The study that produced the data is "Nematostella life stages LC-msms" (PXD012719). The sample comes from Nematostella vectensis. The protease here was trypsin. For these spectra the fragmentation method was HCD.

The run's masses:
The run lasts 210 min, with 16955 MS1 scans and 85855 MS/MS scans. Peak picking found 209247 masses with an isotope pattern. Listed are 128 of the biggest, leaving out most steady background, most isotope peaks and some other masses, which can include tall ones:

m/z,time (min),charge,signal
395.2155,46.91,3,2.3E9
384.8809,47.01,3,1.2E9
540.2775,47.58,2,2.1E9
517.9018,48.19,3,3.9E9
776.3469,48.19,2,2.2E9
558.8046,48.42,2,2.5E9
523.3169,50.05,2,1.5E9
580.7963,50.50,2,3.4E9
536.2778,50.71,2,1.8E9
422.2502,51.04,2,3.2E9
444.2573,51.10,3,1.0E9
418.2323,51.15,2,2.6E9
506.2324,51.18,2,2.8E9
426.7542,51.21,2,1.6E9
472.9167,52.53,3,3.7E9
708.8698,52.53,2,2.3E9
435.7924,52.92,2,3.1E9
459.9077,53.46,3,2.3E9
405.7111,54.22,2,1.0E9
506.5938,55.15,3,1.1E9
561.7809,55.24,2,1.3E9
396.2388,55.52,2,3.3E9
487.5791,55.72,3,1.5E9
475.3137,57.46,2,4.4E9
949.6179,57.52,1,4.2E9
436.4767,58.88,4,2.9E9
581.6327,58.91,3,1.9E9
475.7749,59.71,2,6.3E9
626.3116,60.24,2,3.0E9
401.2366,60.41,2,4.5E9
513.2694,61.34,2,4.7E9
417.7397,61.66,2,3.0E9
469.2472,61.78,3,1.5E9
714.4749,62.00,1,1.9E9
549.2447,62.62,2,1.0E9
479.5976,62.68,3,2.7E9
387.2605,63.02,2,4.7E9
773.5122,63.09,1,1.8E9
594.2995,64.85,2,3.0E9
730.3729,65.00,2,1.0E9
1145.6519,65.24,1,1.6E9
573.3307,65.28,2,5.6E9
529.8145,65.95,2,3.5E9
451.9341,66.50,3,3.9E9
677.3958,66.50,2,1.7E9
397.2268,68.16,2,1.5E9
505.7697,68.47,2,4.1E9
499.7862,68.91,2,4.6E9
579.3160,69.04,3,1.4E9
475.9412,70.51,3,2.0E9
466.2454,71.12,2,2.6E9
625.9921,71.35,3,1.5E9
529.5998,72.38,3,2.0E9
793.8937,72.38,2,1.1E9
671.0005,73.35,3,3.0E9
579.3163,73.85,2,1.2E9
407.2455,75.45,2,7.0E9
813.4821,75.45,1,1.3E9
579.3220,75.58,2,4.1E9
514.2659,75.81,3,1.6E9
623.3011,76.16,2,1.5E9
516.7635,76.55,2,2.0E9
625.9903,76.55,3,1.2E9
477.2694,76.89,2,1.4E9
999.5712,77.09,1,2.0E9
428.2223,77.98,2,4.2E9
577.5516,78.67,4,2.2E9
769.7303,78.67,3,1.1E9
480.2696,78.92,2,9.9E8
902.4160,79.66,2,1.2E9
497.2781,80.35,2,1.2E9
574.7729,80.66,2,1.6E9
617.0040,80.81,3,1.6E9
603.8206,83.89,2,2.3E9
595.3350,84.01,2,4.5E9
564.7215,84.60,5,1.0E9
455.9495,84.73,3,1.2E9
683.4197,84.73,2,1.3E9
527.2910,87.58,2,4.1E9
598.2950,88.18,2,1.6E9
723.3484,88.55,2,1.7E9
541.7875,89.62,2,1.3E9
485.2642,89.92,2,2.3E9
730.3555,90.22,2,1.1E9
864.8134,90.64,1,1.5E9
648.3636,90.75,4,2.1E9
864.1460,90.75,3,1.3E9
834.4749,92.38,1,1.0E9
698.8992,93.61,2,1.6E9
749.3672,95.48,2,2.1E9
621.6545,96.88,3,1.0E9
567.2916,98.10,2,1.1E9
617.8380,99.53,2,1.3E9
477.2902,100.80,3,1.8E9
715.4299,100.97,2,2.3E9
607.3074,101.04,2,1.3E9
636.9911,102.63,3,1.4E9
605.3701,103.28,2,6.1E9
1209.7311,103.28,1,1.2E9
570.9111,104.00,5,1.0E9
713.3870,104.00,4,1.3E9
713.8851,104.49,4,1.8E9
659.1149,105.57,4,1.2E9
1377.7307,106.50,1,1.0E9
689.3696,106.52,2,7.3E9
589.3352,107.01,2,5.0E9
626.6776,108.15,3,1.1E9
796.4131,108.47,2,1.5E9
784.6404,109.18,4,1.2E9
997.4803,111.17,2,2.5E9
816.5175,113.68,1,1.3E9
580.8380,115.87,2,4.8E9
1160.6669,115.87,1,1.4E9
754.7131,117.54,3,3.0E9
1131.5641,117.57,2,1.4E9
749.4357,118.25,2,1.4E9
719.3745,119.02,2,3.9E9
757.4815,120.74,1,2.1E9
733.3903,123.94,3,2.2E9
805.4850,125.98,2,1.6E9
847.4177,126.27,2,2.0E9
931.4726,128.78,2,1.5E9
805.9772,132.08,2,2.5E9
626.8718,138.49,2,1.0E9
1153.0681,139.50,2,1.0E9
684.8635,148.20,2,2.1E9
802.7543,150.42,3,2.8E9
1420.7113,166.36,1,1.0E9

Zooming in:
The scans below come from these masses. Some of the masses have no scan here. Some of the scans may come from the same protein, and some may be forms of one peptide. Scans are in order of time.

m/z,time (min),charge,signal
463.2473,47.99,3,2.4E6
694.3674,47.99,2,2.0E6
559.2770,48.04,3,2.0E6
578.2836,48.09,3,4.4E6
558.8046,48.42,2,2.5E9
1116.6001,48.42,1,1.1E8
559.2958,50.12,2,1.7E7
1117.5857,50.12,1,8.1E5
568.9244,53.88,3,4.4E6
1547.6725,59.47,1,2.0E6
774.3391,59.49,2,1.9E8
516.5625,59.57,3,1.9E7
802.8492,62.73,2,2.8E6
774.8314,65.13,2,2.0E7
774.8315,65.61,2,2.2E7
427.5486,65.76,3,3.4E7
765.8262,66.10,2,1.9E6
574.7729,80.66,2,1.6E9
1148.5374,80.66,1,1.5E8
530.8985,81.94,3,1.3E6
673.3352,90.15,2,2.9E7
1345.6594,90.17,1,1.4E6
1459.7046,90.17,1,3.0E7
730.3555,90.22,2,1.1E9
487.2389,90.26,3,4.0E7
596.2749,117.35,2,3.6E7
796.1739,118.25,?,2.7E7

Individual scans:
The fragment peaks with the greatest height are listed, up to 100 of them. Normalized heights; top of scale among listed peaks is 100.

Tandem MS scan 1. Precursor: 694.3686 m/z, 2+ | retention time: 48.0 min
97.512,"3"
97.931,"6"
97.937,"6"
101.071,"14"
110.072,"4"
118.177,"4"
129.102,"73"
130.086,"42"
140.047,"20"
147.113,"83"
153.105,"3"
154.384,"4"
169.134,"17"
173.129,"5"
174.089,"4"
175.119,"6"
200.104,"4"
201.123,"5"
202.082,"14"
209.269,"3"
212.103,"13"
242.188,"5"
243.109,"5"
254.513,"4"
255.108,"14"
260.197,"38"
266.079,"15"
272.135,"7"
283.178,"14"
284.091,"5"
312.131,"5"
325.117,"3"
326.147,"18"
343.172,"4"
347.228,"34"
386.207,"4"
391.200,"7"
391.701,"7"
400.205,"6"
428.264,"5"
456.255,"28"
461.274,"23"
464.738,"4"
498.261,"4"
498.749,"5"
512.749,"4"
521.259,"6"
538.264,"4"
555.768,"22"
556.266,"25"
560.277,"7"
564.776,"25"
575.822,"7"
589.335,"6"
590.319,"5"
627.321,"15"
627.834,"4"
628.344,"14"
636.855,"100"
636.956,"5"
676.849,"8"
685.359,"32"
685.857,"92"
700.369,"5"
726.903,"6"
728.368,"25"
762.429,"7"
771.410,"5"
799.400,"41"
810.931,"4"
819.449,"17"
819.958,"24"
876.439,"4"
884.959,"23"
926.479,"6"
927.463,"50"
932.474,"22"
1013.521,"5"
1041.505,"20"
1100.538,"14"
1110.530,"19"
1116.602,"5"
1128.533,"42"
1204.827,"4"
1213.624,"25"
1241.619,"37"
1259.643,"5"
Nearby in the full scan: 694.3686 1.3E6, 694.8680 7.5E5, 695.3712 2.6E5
Peak labels: 147.11 -> y1 +K | 260.20 -> y2 +L | 347.23 -> y3 +S | 461.27 -> y4 +N | 589.34 -> y5 +Q | 932.47 -> y9 | 1116.60 -> y11 +AI | 636.86 -> y12++ +R | 272.14 -> b2 +DR | 343.17 -> b3 +A | 456.26 -> b4 +I | 627.32 -> b6 +GN | 728.37 -> b7 +T | 799.40 -> b8 +A | 400.21 -> b8++ | 927.46 -> b9 +Q | 1041.51 -> b10 +N | 521.26 -> b10++ | 1128.53 -> b11 +S | 564.78 -> b11++ | 1241.62 -> b12 +L | 129.10 -> y1-H2O | 130.09 -> y1-NH3 | 242.19 -> y2-H2O | 628.34 -> y12-NH3++ | 255.11 -> b2-NH3 | 326.15 -> b3-NH3 | 391.20 -> b8-H2O++ | 512.75 -> b10-NH3++ | 1110.53 -> b11-H2O | 555.77 -> b11-H2O++ | 556.27 -> b11-NH3++ | 428.26 -> a4 | 700.37 -> a7 | 771.41 -> a8 | 1100.54 -> a11 | 1213.62 -> a12 | 685.36 -> prec-H2O++ | 685.86 -> prec-NH3++ | 173.13 -> internal SL-CO | 174.09 -> internal NS-CO | 200.10 -> internal AQ | 201.12 -> internal SL | 202.08 -> internal NS | 243.11 -> internal QN | 101.07 -> imm Q | 391.70 -> b8-H2O++ 13C
Putative peptide: DRAIGNTAQNSLK
P(correct): 0.99
Also possible: none

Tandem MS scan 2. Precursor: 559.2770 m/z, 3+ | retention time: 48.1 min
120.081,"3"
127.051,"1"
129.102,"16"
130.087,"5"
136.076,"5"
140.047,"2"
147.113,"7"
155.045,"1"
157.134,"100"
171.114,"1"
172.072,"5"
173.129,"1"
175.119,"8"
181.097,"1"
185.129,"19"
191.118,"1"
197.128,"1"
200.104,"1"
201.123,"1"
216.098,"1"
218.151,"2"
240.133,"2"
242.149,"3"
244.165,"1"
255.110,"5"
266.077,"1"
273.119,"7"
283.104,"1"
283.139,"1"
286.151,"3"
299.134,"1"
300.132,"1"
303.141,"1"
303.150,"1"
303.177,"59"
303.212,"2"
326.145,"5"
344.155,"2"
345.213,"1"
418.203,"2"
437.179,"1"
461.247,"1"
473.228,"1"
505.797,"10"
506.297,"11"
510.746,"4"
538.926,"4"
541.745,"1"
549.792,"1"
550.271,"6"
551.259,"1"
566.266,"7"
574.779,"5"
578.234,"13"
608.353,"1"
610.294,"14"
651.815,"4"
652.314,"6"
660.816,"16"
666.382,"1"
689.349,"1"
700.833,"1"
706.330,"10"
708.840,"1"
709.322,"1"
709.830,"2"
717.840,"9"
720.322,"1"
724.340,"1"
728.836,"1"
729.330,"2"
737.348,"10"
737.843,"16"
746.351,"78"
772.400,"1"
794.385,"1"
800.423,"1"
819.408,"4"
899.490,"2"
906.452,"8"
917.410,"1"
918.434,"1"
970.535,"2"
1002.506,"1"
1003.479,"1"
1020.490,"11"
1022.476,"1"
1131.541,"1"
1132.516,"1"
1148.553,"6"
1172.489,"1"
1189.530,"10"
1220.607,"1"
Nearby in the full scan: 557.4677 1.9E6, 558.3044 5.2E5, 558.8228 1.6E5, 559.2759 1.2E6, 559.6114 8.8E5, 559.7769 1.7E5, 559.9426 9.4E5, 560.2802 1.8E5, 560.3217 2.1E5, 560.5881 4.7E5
Peak labels: 175.12 -> y1 +R | 303.18 -> y2 +Q | 418.20 -> y3 +D | 578.23 -> y4 +C(+57.02) | 706.33 -> y5 +K | 819.41 -> y6 +L | 906.45 -> y7 +S | 1020.49 -> y8 +N | 510.75 -> y8++ | 1148.55 -> y9 +Q | 574.78 -> y9++ | 610.29 -> y10++ +A | 660.82 -> y11++ +T | 717.84 -> y12++ +N | 746.35 -> y13++ +G | 185.13 -> b2 +AI | 242.15 -> b3 +G | 549.79 -> b11++ | 286.15 -> y2-NH3 | 566.27 -> y9-NH3++ | 651.82 -> y11-H2O++ | 652.31 -> y11-NH3++ | 708.84 -> y12-H2O++ | 709.32 -> y12-NH3++ | 737.35 -> y13-H2O++ | 737.84 -> y13-NH3++ | 794.39 -> y14-NH3++ | 157.13 -> a2 | 171.11 -> internal IG | 172.07 -> internal GN | 173.13 -> internal SL-CO | 200.10 -> internal AQ | 201.12 -> internal SL | 216.10 -> internal NT | 255.11 -> internal GNT-H2O | 273.12 -> internal GNT | 344.16 -> internal GNTA | 709.83 -> y12-NH3++ 13C
Putative peptide: AIGNTAQNSLKC(+57.02)DQR
P(correct): 0.99
Also possible: none

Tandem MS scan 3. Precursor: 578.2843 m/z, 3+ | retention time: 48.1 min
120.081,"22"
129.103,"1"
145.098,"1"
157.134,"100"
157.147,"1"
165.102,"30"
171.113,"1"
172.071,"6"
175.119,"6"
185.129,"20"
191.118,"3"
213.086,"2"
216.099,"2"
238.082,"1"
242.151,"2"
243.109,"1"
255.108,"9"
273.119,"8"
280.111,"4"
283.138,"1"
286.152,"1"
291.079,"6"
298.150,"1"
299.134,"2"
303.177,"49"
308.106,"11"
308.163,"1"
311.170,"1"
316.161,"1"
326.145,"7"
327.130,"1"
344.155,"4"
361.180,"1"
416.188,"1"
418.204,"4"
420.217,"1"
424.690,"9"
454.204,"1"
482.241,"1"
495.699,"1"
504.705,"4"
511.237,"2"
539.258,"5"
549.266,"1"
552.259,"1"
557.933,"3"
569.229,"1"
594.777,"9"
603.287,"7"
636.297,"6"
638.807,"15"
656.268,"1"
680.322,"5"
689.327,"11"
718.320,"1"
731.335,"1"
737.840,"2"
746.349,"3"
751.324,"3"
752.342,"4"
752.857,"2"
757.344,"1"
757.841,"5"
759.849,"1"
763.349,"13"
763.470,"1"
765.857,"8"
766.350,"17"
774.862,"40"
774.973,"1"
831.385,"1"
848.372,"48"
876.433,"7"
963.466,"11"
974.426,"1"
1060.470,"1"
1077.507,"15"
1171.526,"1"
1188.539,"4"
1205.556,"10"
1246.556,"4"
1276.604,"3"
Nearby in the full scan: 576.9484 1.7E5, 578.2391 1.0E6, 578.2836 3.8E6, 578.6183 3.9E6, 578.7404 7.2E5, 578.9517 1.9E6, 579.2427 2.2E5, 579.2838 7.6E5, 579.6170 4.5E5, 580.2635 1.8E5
Compared with scan 2, this peptide measures about 57.02 Da heavier. Shared peaks include scan 2's b2, b3, y1, y2 and y3. Shifted by that mass, divided by the ion's charge: that scan's y5 to 763.35, y6 to 876.43, y7 to 963.47, y8 to 1077.51, y8++ to 539.26.
Peak labels: 175.12 -> y1 +R | 303.18 -> y2 +Q | 418.20 -> y3 +D | 763.35 -> y5 +K(+57.02)C(+57.02) | 876.43 -> y6 +L | 963.47 -> y7 +S | 482.24 -> y7++ | 1077.51 -> y8 +N | 539.26 -> y8++ | 1205.56 -> y9 +Q | 603.29 -> y9++ | 1276.60 -> y10 +A | 638.81 -> y10++ | 689.33 -> y11++ +T | 746.35 -> y12++ +N | 774.86 -> y13++ +G | 185.13 -> b2 +AI | 242.15 -> b3 +G | 286.15 -> y2-NH3 | 1188.54 -> y9-NH3 | 594.78 -> y9-NH3++ | 680.32 -> y11-H2O++ | 737.84 -> y12-NH3++ | 765.86 -> y13-H2O++ | 766.35 -> y13-NH3++ | 157.13 -> a2 | 171.11 -> internal IG | 172.07 -> internal GN | 216.10 -> internal NT | 243.11 -> internal QN | 255.11 -> internal GNT-H2O | 273.12 -> internal GNT | 344.16 -> internal GNTA
Putative peptide: AIGNTAQNSLK(+57.02)C(+57.02)DQR
P(correct): 0.90
Also possible: none

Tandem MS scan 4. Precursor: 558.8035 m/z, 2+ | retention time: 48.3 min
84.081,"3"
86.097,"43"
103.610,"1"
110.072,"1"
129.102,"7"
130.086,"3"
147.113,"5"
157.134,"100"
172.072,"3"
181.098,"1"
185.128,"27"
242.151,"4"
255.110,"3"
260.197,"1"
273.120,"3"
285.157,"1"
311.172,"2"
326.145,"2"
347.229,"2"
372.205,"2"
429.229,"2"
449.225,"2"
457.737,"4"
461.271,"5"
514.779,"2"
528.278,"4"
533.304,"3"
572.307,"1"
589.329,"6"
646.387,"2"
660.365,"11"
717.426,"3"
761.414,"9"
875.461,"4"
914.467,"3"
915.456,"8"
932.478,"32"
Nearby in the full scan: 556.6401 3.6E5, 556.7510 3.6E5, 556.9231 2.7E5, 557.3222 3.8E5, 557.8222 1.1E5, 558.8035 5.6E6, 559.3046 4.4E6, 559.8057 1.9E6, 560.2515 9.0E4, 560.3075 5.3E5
Relative to scan 1, the neutral mass is about 271.13 Da lighter. Recurring here: scan 1's y1, y2, y3, y4, y5 and y9. Moved by the same mass: scan 1's b4 to 185.13 (b2 here), b8 to 528.28 (b6 here).
Peak labels: 147.11 -> y1 +K | 260.20 -> y2 +L | 347.23 -> y3 +S | 461.27 -> y4 +N | 589.33 -> y5 +Q | 660.37 -> y6 +A | 761.41 -> y7 +T | 875.46 -> y8 +N | 932.48 -> y9 +G | 185.13 -> b2 +AI | 242.15 -> b3 +G | 528.28 -> b6 +NTA | 129.10 -> y1-H2O | 130.09 -> y1-NH3 | 572.31 -> y5-NH3 | 372.21 -> y7-H2O++ | 429.23 -> y8-H2O++ | 914.47 -> y9-H2O | 915.46 -> y9-NH3 | 457.74 -> y9-H2O++ | 157.13 -> a2 | 172.07 -> internal GN | 255.11 -> internal GNT-H2O | 273.12 -> internal GNT | 285.16 -> internal IGN | 84.08 -> imm K-NH3 | 86.10 -> imm L/I
Putative peptide: AIGNTAQNSLK
P(correct): 0.99
Also possible: none

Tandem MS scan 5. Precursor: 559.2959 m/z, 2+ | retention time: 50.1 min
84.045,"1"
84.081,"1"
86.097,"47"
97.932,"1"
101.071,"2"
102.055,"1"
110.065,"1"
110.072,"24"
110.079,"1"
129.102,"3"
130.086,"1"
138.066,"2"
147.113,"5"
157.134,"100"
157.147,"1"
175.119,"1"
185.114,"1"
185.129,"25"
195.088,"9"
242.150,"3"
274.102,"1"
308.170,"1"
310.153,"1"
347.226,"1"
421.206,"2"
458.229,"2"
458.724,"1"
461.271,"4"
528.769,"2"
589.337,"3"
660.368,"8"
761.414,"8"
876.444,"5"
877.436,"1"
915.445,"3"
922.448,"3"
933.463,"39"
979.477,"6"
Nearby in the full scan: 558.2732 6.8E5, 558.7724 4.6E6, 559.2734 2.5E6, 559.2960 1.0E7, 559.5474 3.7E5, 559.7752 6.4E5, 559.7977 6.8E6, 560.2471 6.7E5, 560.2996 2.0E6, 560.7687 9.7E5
Compared with scan 4, the neutral mass is about 0.98 Da heavier. The peaks in common include scan 4's b2, b3, y1, y3, y4, y5, y6 and y7. Moved by the same mass: scan 4's y8 to 876.44, y9 to 933.46.
Peak labels: 147.11 -> y1 +K | 347.23 -> y3 +SL | 461.27 -> y4 +N | 589.34 -> y5 +Q | 660.37 -> y6 +A | 761.41 -> y7 +T | 876.44 -> y8 +N(+0.98) | 933.46 -> y9 +G | 185.13 -> b2 +AI | 242.15 -> b3 +G | 458.23 -> b5 +N(+0.98)T | 129.10 -> y1-H2O | 130.09 -> y1-NH3 | 915.45 -> y9-H2O | 458.72 -> y9-NH3++ | 157.13 -> a2 | 274.10 -> internal GN(+0.98)T | 84.05 -> imm Q-NH3 | 84.08 -> imm K-NH3 | 86.10 -> imm L/I | 101.07 -> imm Q
Putative peptide: AIGN(+0.98)TAQNSLK
P(correct): 0.99
Also possible: none

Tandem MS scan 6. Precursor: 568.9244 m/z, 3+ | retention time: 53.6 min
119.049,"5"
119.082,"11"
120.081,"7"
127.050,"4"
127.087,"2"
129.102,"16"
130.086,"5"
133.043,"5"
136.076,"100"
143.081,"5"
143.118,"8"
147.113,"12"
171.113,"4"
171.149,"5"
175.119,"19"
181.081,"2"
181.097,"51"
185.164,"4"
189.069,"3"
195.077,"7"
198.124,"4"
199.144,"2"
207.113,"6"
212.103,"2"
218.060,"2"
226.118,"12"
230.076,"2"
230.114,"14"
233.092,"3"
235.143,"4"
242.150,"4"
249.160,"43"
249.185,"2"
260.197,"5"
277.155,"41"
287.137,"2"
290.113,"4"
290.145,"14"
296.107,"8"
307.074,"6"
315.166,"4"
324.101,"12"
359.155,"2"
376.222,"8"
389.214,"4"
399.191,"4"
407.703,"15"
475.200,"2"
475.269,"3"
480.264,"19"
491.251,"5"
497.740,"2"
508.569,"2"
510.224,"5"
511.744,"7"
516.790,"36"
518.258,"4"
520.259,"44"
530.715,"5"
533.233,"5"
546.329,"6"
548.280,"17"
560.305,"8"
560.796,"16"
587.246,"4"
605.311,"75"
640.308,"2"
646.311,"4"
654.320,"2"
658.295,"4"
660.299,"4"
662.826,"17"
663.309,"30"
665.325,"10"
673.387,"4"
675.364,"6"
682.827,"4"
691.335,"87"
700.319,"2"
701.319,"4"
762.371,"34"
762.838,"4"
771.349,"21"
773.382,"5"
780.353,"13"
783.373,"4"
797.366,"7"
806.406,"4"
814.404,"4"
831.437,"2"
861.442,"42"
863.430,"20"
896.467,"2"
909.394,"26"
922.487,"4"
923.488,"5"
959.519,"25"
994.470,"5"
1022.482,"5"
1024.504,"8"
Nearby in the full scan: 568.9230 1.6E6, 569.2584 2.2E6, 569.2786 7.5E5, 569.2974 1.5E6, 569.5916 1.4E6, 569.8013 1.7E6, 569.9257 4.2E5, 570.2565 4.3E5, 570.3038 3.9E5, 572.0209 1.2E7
Peak labels: 175.12 -> y1 +R | 491.25 -> y3 +C(+57.02)R | 814.40 -> y6 +PPE | 407.70 -> y6++ | 520.26 -> y8++ +PQ | 605.31 -> y10++ +GI | 662.83 -> y11++ +N(+0.98) | 691.34 -> y12++ +G | 771.35 -> y13++ +C(+57.02) | 324.10 -> b2 +YC(+57.02) | 700.32 -> y5-NH3 | 797.37 -> y6-NH3 | 399.19 -> y6-NH3++ | 1022.48 -> y8-NH3 | 511.74 -> y8-NH3++ | 682.83 -> y12-NH3++ | 762.84 -> y13-NH3++ | 296.11 -> a2 | 230.08 -> internal GN(+0.98)G | 133.04 -> imm C(cam) | 136.08 -> imm Y
Putative peptide: YC(+57.02)GN(+0.98)GIPQPPEC(+57.02)RR
P(correct): 0.99
Also possible: none

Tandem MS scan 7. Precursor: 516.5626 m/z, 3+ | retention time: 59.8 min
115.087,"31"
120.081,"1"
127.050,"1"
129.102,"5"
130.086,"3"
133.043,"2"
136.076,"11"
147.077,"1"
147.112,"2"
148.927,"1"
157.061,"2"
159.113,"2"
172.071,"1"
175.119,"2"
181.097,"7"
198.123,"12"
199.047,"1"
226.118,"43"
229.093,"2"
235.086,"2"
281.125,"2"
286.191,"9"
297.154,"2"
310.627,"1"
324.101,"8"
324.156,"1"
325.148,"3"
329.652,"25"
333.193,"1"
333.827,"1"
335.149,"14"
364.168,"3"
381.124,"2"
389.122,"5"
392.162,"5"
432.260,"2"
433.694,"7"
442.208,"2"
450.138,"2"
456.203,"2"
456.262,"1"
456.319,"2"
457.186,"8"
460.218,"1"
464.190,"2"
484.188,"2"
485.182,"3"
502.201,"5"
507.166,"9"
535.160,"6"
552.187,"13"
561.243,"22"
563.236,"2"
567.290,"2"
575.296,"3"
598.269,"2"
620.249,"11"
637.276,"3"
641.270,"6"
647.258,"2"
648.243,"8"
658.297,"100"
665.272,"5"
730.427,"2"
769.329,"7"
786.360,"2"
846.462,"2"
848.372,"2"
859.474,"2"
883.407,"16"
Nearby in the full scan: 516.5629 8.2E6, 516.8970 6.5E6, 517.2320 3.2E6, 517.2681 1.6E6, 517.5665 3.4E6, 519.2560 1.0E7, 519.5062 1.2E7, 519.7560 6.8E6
Peak labels: 175.12 -> y1 +R | 335.15 -> y2 +C(+57.02) | 464.19 -> y3 +E | 561.24 -> y4 +P | 281.13 -> y4++ | 658.30 -> y5 +P | 329.65 -> y5++ | 786.36 -> y6 +Q | 883.41 -> y7 +P | 442.21 -> y7++ | 324.10 -> b2 +YC(+57.02) | 381.12 -> b3 +G | 552.19 -> b5 +NG | 665.27 -> b6 +I | 641.27 -> y5-NH3 | 769.33 -> y6-NH3 | 433.69 -> y7-NH3++ | 535.16 -> b5-NH3 | 647.26 -> b6-H2O | 648.24 -> b6-NH3 | 637.28 -> a6 | 172.07 -> internal GN | 198.12 -> internal PQ-CO | 226.12 -> internal PQ | 229.09 -> internal GNG | 324.16 -> internal PPE | 389.12 -> internal C(+57.02)GNG | 484.19 -> internal PPEC(+57.02) | 133.04 -> imm C(cam) | 136.08 -> imm Y
Putative peptide: YC(+57.02)GNGIPQPPEC(+57.02)R
P(correct): 0.99
Also possible: none

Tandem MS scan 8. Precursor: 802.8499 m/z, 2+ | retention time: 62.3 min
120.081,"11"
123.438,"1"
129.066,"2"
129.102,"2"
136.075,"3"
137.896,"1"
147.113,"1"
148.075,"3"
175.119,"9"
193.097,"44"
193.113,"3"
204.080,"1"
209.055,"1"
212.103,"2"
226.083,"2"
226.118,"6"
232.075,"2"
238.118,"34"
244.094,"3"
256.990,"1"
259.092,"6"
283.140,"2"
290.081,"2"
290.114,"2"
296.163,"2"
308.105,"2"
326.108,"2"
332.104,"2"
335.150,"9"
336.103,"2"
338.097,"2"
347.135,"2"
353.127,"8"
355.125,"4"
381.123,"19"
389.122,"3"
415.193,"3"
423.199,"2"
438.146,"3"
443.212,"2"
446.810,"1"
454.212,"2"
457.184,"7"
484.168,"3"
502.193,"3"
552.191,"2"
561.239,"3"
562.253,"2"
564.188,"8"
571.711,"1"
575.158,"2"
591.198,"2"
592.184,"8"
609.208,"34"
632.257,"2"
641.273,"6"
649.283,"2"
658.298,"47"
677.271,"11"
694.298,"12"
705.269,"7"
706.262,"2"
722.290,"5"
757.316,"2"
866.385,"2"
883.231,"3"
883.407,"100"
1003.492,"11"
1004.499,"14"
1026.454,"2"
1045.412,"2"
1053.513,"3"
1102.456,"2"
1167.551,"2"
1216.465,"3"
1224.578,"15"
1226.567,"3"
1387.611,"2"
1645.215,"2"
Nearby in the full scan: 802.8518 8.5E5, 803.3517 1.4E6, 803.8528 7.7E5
Relative to scan 7, this peptide measures about 57.02 Da heavier. Shared peaks include that scan's y1, y2, y4, y5 and y7. Shifted by that mass: scan 7's b2 to 381.12, b3 to 438.15, b5 to 609.21, b6 to 722.29.
Peak labels: 175.12 -> y1 +R | 335.15 -> y2 +C(+57.02) | 561.24 -> y4 +PE | 658.30 -> y5 +P | 883.41 -> y7 +PQ | 1053.51 -> y9 +GI | 1167.55 -> y10 +N | 1224.58 -> y11 +G | 381.12 -> b2 +(+57.02)-YC(+57.02) | 438.15 -> b3 +G | 552.19 -> b4 +N | 609.21 -> b5 +G | 722.29 -> b6 +I | 641.27 -> y5-NH3 | 866.39 -> y7-NH3 | 591.20 -> b5-H2O | 592.18 -> b5-NH3 | 705.27 -> b6-NH3 | 1026.45 -> b9-H2O | 193.10 -> a1 | 353.13 -> a2 | 694.30 -> a6 | 226.12 -> internal PQ | 290.08 -> internal EC(+57.02) | 332.10 -> internal C(+57.02)GN | 389.12 -> internal C(+57.02)GNG | 136.08 -> imm Y
Putative peptide: (+57.02)-YC(+57.02)GNGIPQPPEC(+57.02)R
P(correct): 0.85
Also possible: none

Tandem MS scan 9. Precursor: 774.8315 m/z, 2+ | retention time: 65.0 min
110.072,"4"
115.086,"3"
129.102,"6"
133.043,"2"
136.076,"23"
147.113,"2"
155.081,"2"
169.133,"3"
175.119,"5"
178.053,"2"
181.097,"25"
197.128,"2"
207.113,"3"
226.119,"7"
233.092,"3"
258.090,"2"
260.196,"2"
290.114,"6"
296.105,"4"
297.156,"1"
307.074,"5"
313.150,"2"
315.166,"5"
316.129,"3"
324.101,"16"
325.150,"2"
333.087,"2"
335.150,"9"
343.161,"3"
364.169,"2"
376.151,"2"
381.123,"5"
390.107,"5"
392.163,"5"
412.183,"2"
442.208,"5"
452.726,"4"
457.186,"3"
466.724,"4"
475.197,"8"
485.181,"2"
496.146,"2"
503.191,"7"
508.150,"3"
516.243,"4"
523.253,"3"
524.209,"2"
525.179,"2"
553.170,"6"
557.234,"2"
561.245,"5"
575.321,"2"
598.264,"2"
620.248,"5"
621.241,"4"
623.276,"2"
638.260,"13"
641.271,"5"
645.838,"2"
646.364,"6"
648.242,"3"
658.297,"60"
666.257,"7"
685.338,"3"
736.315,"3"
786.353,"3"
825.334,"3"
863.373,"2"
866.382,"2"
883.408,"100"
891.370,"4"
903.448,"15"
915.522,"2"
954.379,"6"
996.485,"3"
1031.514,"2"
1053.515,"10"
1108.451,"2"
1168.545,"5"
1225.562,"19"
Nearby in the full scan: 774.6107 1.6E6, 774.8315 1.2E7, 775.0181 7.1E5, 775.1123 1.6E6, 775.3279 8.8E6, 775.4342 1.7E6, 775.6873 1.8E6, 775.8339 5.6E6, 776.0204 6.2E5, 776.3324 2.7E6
Compared with scan 7, the neutral mass is about 0.98 Da heavier. Shared peaks include scan 7's b3, y1, y2, y4, y5, y6, y7 and y7++. Shifted by that mass: that scan's b5 to 553.17, b6 to 666.26.
Peak labels: 175.12 -> y1 +R | 335.15 -> y2 +C(+57.02) | 561.25 -> y4 +PE | 658.30 -> y5 +P | 786.35 -> y6 +Q | 883.41 -> y7 +P | 442.21 -> y7++ | 996.49 -> y8 +I | 1053.52 -> y9 +G | 1168.55 -> y10 +N(+0.98) | 1225.56 -> y11 +G | 324.10 -> b2 +YC(+57.02) | 381.12 -> b3 +G | 496.15 -> b4 +N(+0.98) | 553.17 -> b5 +G | 666.26 -> b6 +I | 891.37 -> b8 +PQ | 641.27 -> y5-NH3 | 866.38 -> y7-NH3 | 648.24 -> b6-H2O | 296.11 -> a2 | 525.18 -> a5 | 638.26 -> a6 | 863.37 -> a8 | 226.12 -> internal PQ | 333.09 -> internal C(+57.02)GN(+0.98) | 343.16 -> internal GN(+0.98)GI | 390.11 -> internal C(+57.02)GN(+0.98)G | 133.04 -> imm C(cam) | 136.08 -> imm Y
Putative peptide: YC(+57.02)GN(+0.98)GIPQPPEC(+57.02)R
P(correct): 0.99
Also possible: none

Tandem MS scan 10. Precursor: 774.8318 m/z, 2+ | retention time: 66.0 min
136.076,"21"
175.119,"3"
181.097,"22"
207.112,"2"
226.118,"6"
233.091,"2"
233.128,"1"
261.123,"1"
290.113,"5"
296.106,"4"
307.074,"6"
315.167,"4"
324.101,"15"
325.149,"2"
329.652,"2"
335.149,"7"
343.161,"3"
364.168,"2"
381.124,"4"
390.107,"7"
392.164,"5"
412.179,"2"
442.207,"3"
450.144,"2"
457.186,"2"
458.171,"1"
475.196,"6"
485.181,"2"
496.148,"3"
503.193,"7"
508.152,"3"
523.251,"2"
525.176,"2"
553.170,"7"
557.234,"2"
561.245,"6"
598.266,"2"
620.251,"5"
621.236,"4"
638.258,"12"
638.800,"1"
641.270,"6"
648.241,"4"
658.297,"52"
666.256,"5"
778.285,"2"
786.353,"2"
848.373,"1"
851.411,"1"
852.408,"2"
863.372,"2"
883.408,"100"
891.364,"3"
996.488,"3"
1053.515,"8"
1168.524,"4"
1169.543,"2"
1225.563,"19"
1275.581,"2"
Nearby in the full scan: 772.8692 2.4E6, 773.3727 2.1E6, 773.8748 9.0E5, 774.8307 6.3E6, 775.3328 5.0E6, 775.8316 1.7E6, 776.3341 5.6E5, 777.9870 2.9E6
The same precursor as scan 9. Recurring here: that scan's y4, y5, y6, y7, y7++, y8, y9 and y11.
Peak labels: 175.12 -> y1 +R | 335.15 -> y2 +C(+57.02) | 561.25 -> y4 +PE | 658.30 -> y5 +P | 786.35 -> y6 +Q | 883.41 -> y7 +P | 442.21 -> y7++ | 996.49 -> y8 +I | 1053.52 -> y9 +G | 1225.56 -> y11 +GN(+0.98) | 324.10 -> b2 +YC(+57.02) | 381.12 -> b3 +G | 496.15 -> b4 +N(+0.98) | 553.17 -> b5 +G | 666.26 -> b6 +I | 891.36 -> b8 +PQ | 641.27 -> y5-NH3 | 648.24 -> b6-H2O | 296.11 -> a2 | 525.18 -> a5 | 638.26 -> a6 | 863.37 -> a8 | 226.12 -> internal PQ | 343.16 -> internal GN(+0.98)GI | 390.11 -> internal C(+57.02)GN(+0.98)G | 136.08 -> imm Y
Putative peptide: YC(+57.02)GN(+0.98)GIPQPPEC(+57.02)R
P(correct): 0.99
Also possible: none

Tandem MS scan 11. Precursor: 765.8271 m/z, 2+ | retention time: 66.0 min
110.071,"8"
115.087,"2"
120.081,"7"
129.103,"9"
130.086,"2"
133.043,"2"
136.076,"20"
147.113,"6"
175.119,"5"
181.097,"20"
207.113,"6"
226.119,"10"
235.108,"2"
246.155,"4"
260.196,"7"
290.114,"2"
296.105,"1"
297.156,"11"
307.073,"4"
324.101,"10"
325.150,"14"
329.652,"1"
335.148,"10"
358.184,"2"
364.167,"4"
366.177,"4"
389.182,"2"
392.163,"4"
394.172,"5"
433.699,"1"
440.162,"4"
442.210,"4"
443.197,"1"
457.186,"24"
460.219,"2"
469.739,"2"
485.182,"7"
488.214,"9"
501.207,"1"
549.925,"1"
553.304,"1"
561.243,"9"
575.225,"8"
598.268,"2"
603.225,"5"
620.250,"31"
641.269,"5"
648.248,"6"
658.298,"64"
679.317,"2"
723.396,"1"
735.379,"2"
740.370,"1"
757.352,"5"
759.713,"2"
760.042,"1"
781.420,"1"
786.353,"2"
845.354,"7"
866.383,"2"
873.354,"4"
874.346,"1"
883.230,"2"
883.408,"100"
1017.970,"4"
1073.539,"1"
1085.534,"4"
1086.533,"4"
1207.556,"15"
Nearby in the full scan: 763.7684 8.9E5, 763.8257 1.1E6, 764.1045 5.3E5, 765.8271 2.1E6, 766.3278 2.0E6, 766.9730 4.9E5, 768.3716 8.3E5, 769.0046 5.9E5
Against scan 7, the neutral mass is about 17.03 Da lighter. The peaks in common include scan 7's b2, y1, y2, y4, y5, y6, y7 and y7++. Shifted by that mass: that scan's b6 to 648.25.
Peak labels: 175.12 -> y1 +R | 335.15 -> y2 +C(+57.02) | 561.24 -> y4 +PE | 658.30 -> y5 +P | 786.35 -> y6 +Q | 883.41 -> y7 +P | 442.21 -> y7++ | 1207.56 -> y11 | 324.10 -> b2 +YC(+57.02) | 648.25 -> b6 | 873.35 -> b8 +PQ | 641.27 -> y5-NH3 | 866.38 -> y7-NH3 | 433.70 -> y7-NH3++ | 296.11 -> a2 | 620.25 -> a6 | 226.12 -> internal PQ | 325.15 -> internal GN(-17.03)GI | 133.04 -> imm C(cam) | 136.08 -> imm Y
Putative peptide: YC(+57.02)GN(-17.03)GIPQPPEC(+57.02)R
P(correct): 0.70
Also possible: none

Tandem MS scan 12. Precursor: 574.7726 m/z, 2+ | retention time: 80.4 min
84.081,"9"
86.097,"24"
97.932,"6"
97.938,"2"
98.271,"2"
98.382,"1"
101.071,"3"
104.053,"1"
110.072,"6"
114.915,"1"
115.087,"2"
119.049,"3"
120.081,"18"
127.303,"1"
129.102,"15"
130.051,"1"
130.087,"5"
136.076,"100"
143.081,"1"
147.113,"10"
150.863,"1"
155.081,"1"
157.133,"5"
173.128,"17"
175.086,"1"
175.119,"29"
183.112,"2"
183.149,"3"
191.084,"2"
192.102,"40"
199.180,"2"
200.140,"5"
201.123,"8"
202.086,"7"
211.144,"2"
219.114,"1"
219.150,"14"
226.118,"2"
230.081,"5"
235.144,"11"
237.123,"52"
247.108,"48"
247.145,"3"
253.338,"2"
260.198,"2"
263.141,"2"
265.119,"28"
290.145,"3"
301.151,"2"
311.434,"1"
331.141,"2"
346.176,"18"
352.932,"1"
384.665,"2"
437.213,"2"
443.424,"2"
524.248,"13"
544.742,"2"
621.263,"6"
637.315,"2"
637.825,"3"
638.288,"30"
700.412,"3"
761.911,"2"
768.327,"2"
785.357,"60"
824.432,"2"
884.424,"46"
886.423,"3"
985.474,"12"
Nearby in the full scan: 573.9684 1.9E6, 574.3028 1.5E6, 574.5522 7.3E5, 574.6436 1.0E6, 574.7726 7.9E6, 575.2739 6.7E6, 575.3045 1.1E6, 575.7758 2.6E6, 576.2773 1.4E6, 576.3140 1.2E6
Peak labels: 175.12 -> y1 +R | 290.15 -> y2 +D | 437.21 -> y3 +F | 524.25 -> y4 +S | 638.29 -> y5 +N | 785.36 -> y6 +F | 884.42 -> y7 +V | 985.47 -> y8 +T | 265.12 -> b2 +YT | 621.26 -> y5-NH3 | 768.33 -> y6-NH3 | 384.67 -> y6-NH3++ | 247.11 -> b2-H2O | 346.18 -> b3-H2O | 237.12 -> a2 | 173.13 -> internal TV-CO | 183.11 -> internal TV-H2O | 201.12 -> internal TV | 219.15 -> internal VF-CO | 247.15 -> internal VF | 120.08 -> imm F | 136.08 -> imm Y
Putative peptide: YTVFNSFDR
P(correct): 0.99
Also possible: none

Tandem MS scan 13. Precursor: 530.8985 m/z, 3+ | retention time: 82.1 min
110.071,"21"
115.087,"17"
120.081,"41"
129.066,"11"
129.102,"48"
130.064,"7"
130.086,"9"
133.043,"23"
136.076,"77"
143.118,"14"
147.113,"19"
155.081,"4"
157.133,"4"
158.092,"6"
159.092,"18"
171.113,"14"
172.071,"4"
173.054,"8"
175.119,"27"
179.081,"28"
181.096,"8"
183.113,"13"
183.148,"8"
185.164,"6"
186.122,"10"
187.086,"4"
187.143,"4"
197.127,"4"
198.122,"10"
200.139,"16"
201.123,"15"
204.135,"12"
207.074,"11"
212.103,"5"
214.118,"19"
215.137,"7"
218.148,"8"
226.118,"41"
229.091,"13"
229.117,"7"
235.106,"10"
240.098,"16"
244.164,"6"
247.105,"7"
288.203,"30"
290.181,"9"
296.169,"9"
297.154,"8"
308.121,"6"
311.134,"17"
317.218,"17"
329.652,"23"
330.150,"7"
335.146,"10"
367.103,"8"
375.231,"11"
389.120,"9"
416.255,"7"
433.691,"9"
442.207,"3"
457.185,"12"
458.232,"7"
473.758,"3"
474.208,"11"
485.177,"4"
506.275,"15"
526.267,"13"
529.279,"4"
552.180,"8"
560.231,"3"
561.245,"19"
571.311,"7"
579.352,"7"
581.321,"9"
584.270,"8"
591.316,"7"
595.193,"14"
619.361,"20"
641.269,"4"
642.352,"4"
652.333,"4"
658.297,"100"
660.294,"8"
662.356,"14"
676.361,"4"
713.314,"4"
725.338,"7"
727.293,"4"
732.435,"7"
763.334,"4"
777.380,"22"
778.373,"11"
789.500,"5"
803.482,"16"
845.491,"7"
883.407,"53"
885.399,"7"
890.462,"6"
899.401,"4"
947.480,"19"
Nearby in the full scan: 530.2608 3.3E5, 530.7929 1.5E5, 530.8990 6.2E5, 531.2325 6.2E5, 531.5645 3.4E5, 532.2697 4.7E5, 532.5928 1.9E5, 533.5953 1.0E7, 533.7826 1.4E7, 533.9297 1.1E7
Compared with scan 8, this peptide measures about 14.01 Da lighter. Recurring here: scan 8's y1, y2, y4, y5 and y7. Shifted by that mass: that scan's b2 to 367.10, b5 to 595.19.
Peak labels: 175.12 -> y1 +R | 335.15 -> y2 +C(+57.02) | 561.25 -> y4 +PE | 658.30 -> y5 +P | 329.65 -> y5++ | 883.41 -> y7 +PQ | 442.21 -> y7++ | 207.07 -> b1 +(+43.01)-Y | 367.10 -> b2 +C(+57.02) | 595.19 -> b5 +GNG | 158.09 -> y1-NH3 | 641.27 -> y5-NH3 | 433.69 -> y7-NH3++ | 179.08 -> a1 | 229.09 -> internal GNG | 389.12 -> internal C(+57.02)GNG | 133.04 -> imm C(cam) | 136.08 -> imm Y
Putative peptide: (+43.01)-YC(+57.02)GNGIPQPPEC(+57.02)R
P(correct): 0.90
Also possible: none

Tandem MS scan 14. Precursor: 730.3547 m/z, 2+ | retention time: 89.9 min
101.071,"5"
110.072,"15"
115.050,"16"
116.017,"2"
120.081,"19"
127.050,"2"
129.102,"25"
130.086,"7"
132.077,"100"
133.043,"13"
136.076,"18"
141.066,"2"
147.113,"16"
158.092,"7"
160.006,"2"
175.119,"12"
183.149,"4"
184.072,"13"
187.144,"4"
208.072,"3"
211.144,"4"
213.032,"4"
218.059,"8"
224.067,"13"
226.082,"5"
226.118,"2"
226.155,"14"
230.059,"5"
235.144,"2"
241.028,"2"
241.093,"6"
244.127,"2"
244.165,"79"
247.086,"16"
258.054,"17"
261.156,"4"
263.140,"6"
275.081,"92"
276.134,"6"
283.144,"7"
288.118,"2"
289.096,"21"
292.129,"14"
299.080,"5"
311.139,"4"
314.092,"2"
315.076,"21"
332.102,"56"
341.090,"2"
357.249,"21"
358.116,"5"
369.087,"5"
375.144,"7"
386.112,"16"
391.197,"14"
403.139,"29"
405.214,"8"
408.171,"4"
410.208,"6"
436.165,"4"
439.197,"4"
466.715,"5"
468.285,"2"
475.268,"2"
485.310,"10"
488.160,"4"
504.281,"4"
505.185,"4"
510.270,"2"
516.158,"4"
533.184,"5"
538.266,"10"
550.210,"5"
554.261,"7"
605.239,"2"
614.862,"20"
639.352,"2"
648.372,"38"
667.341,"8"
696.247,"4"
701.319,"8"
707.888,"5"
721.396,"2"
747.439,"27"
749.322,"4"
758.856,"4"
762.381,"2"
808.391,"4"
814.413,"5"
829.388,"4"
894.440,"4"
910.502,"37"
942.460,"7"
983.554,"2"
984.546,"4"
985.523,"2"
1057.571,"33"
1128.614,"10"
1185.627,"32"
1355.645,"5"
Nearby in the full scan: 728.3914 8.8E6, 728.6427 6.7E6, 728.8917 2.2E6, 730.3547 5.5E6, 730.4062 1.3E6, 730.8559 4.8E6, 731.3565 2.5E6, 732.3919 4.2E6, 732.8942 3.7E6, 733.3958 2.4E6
Peak labels: 147.11 -> y1 +K | 244.17 -> y2 +P | 357.25 -> y3 +L | 485.31 -> y4 +Q | 648.37 -> y5 +Y | 747.44 -> y6 +V | 910.50 -> y7 +Y | 1057.57 -> y8 +F | 1128.61 -> y9 +A | 1185.63 -> y10 +G | 275.08 -> b2 +NC(+57.02) | 332.10 -> b3 +G | 403.14 -> b4 +A | 550.21 -> b5 +F | 129.10 -> y1-H2O | 130.09 -> y1-NH3 | 226.16 -> y2-H2O | 468.29 -> y4-NH3 | 258.05 -> b2-NH3 | 314.09 -> b3-H2O | 315.08 -> b3-NH3 | 386.11 -> b4-NH3 | 533.18 -> b5-NH3 | 696.25 -> b6-NH3 | 247.09 -> a2 | 375.14 -> a4 | 183.15 -> internal LP-CO | 211.14 -> internal LP | 218.06 -> internal C(+57.02)G | 235.14 -> internal YV-CO | 263.14 -> internal YV | 276.13 -> internal GAF | 283.14 -> internal FY-CO | 289.10 -> internal C(+57.02)GA | 292.13 -> internal YQ | 311.14 -> internal FY | 391.20 -> internal VYQ | 405.21 -> internal YQL | 410.21 -> internal FYV | 436.17 -> internal C(+57.02)GAF | 439.20 -> internal GAFY | 504.28 -> internal VYQL | 554.26 -> internal YVYQ | 101.07 -> imm Q | 120.08 -> imm F | 133.04 -> imm C(cam) | 136.08 -> imm Y
Putative peptide: NC(+57.02)GAFYVYQLPK
P(correct): 0.99
Also possible: none

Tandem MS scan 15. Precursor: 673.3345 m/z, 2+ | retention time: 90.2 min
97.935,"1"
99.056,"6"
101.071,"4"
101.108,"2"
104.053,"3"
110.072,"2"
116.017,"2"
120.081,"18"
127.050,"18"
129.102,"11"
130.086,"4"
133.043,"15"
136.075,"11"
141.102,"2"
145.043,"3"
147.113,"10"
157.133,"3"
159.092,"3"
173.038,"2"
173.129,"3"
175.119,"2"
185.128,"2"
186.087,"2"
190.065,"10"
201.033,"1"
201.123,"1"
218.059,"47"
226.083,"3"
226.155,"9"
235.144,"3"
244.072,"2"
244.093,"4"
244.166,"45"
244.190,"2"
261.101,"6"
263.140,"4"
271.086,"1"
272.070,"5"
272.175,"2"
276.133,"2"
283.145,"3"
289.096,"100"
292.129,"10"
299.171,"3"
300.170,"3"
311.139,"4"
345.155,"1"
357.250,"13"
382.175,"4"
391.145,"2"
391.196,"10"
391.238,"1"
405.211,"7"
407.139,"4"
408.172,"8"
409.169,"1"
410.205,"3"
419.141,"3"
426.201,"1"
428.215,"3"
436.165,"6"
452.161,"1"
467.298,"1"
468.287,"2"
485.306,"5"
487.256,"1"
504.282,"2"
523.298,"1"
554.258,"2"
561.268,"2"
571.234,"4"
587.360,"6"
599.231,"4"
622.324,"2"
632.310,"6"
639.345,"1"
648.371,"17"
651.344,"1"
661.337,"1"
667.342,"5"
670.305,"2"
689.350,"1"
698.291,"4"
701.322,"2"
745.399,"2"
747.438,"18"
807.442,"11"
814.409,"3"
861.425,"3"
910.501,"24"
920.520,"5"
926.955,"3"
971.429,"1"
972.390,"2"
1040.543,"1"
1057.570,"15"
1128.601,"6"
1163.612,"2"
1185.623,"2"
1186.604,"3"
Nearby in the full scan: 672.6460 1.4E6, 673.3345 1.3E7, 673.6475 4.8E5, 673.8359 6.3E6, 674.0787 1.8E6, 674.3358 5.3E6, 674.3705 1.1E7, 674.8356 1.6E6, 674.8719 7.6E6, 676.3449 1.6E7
Compared with scan 14, the neutral mass is about 114.04 Da lighter. Recurring here: scan 14's y3, y4, y5, y6, y7, y8, y9 and y10. Shifted by that mass: scan 14's b3 to 218.06 (b2 here), b4 to 289.10 (b3 here), b5 to 436.17 (b4 here).
Peak labels: 147.11 -> y1 +K | 244.17 -> y2 +P | 357.25 -> y3 +L | 485.31 -> y4 +Q | 648.37 -> y5 +Y | 747.44 -> y6 +V | 910.50 -> y7 +Y | 1057.57 -> y8 +F | 1128.60 -> y9 +A | 1185.62 -> y10 +G | 218.06 -> b2 +C(+57.02)G | 289.10 -> b3 +A | 436.17 -> b4 +F | 599.23 -> b5 +Y | 698.29 -> b6 +V | 129.10 -> y1-H2O | 130.09 -> y1-NH3 | 226.16 -> y2-H2O | 467.30 -> y4-H2O | 468.29 -> y4-NH3 | 1040.54 -> y8-NH3 | 271.09 -> b3-H2O | 972.39 -> b8-NH3 | 133.04 -> a1 | 190.07 -> a2 | 261.10 -> a3 | 408.17 -> a4 | 571.23 -> a5 | 670.31 -> a6 | 235.14 -> internal YV-CO | 263.14 -> internal YV | 276.13 -> internal GAF | 283.15 -> internal FY-CO | 292.13 -> internal YQ | 311.14 -> internal FY | 382.18 -> internal AFY | 391.20 -> internal VYQ | 405.21 -> internal YQL | 410.21 -> internal FYV | 426.20 -> internal YVY | 504.28 -> internal VYQL | 554.26 -> internal YVYQ | 101.07 -> imm Q | 101.11 -> imm K | 120.08 -> imm F | 136.08 -> imm Y
Putative peptide: C(+57.02)GAFYVYQLPK
P(correct): 0.99
Also possible: none

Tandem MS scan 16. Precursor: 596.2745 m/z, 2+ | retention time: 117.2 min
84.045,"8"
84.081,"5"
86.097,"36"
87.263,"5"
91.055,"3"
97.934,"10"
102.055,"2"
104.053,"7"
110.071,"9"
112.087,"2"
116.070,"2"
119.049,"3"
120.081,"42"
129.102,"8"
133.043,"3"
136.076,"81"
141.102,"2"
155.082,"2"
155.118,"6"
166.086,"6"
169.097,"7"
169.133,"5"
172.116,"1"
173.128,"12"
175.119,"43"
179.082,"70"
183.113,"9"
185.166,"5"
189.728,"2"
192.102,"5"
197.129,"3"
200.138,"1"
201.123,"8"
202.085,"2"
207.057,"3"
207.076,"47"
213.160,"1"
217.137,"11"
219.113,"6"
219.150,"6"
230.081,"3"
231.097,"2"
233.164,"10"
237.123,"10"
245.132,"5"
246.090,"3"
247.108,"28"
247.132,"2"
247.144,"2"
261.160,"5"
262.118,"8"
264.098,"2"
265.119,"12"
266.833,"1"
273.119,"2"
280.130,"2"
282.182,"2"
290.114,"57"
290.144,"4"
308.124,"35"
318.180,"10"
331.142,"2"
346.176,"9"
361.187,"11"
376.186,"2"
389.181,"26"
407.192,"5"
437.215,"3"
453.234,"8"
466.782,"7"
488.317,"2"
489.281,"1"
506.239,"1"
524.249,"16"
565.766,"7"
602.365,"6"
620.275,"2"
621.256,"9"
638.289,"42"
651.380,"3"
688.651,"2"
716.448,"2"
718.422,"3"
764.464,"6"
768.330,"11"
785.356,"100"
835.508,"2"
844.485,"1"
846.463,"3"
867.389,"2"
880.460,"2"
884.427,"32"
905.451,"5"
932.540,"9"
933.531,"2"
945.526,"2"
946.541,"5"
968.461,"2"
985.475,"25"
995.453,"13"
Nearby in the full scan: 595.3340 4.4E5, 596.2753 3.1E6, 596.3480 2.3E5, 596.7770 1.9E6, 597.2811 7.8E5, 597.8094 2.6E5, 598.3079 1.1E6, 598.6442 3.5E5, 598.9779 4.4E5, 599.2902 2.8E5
Against scan 12, the neutral mass is about 43.00 Da heavier. The peaks in common include that scan's y1, y2, y3, y4, y5, y6, y7 and y8. Moved by the same mass: that scan's b2 to 308.12.
Peak labels: 175.12 -> y1 +R | 290.14 -> y2 +D | 437.22 -> y3 +F | 524.25 -> y4 +S | 638.29 -> y5 +N | 785.36 -> y6 +F | 884.43 -> y7 +V | 985.48 -> y8 +T | 207.08 -> b1 +(+43.01)-Y | 308.12 -> b2 +T | 407.19 -> b3 +V | 273.12 -> y2-NH3 | 506.24 -> y4-H2O | 620.28 -> y5-H2O | 621.26 -> y5-NH3 | 768.33 -> y6-NH3 | 290.11 -> b2-H2O | 389.18 -> b3-H2O | 179.08 -> a1 | 280.13 -> a2 | 173.13 -> internal TV-CO | 183.11 -> internal TV-H2O | 201.12 -> internal TV | 219.15 -> internal VF-CO | 247.14 -> internal VF | 262.12 -> internal FN | 361.19 -> internal VFN | 112.09 -> imm R-NH3 | 120.08 -> imm F | 136.08 -> imm Y
Putative peptide: (+43.01)-YTVFNSFDR
P(correct): 0.90
Also possible: none

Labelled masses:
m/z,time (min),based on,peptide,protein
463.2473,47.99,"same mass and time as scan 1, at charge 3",DRAIGNTAQNSLK,UMOD/GP2/OIT3-like D8C domain-containing protein (A7RPI2)
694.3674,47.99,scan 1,DRAIGNTAQNSLK,UMOD/GP2/OIT3-like D8C domain-containing protein (A7RPI2)
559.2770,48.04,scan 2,AIGNTAQNSLKC(+57.02)DQR,UMOD/GP2/OIT3-like D8C domain-containing protein (A7RPI2)
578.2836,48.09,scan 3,AIGNTAQNSLK(+57.02)C(+57.02)DQR,UMOD/GP2/OIT3-like D8C domain-containing protein (A7RPI2)
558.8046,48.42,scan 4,AIGNTAQNSLK,UMOD/GP2/OIT3-like D8C domain-containing protein (A7RPI2)
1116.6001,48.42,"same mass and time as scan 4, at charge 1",AIGNTAQNSLK,UMOD/GP2/OIT3-like D8C domain-containing protein (A7RPI2)
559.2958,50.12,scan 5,AIGN(+0.98)TAQNSLK,UMOD/GP2/OIT3-like D8C domain-containing protein (A7RPI2)
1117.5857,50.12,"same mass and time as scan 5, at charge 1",AIGN(+0.98)TAQNSLK,UMOD/GP2/OIT3-like D8C domain-containing protein (A7RPI2)
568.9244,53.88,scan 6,YC(+57.02)GN(+0.98)GIPQPPEC(+57.02)RR,UMOD/GP2/OIT3-like D8C domain-containing protein (A7RPI2)
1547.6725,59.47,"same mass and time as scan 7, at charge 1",YC(+57.02)GNGIPQPPEC(+57.02)R,UMOD/GP2/OIT3-like D8C domain-containing protein (A7RPI2)
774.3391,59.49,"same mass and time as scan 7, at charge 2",YC(+57.02)GNGIPQPPEC(+57.02)R,UMOD/GP2/OIT3-like D8C domain-containing protein (A7RPI2)
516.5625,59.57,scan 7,YC(+57.02)GNGIPQPPEC(+57.02)R,UMOD/GP2/OIT3-like D8C domain-containing protein (A7RPI2)
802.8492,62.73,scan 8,(+57.02)-YC(+57.02)GNGIPQPPEC(+57.02)R,UMOD/GP2/OIT3-like D8C domain-containing protein (A7RPI2)
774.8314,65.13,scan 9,YC(+57.02)GN(+0.98)GIPQPPEC(+57.02)R,UMOD/GP2/OIT3-like D8C domain-containing protein (A7RPI2)
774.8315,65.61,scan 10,YC(+57.02)GN(+0.98)GIPQPPEC(+57.02)R,UMOD/GP2/OIT3-like D8C domain-containing protein (A7RPI2)
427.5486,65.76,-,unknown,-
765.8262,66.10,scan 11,YC(+57.02)GN(-17.03)GIPQPPEC(+57.02)R (uncertain),"UMOD/GP2/OIT3-like D8C domain-containing protein (A7RPI2), if the peptide is right"
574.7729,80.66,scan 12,YTVFNSFDR,UMOD/GP2/OIT3-like D8C domain-containing protein (A7RPI2)
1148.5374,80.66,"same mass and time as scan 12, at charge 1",YTVFNSFDR,UMOD/GP2/OIT3-like D8C domain-containing protein (A7RPI2)
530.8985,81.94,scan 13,(+43.01)-YC(+57.02)GNGIPQPPEC(+57.02)R,UMOD/GP2/OIT3-like D8C domain-containing protein (A7RPI2)
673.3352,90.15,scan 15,C(+57.02)GAFYVYQLPK,UMOD/GP2/OIT3-like D8C domain-containing protein (A7RPI2)
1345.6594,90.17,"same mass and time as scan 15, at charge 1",C(+57.02)GAFYVYQLPK,UMOD/GP2/OIT3-like D8C domain-containing protein (A7RPI2)
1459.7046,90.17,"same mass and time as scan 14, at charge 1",NC(+57.02)GAFYVYQLPK,UMOD/GP2/OIT3-like D8C domain-containing protein (A7RPI2)
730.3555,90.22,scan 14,NC(+57.02)GAFYVYQLPK,UMOD/GP2/OIT3-like D8C domain-containing protein (A7RPI2)
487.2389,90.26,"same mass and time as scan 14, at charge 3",NC(+57.02)GAFYVYQLPK,UMOD/GP2/OIT3-like D8C domain-containing protein (A7RPI2)
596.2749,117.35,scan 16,(+43.01)-YTVFNSFDR,UMOD/GP2/OIT3-like D8C domain-containing protein (A7RPI2)
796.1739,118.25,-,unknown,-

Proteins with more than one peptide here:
- Scans 1, 2, 3, 4, 5, 6, 7, 8, 9, 10, 12, 13, 14, 15 and 16: 8 peptides of UMOD/GP2/OIT3-like D8C domain-containing protein (NEMVEDRAFT_v1g200164, A7RPI2). These scans cover residues 226-237 and 245-282 of its 507 residues. Scan 11 may belong here too.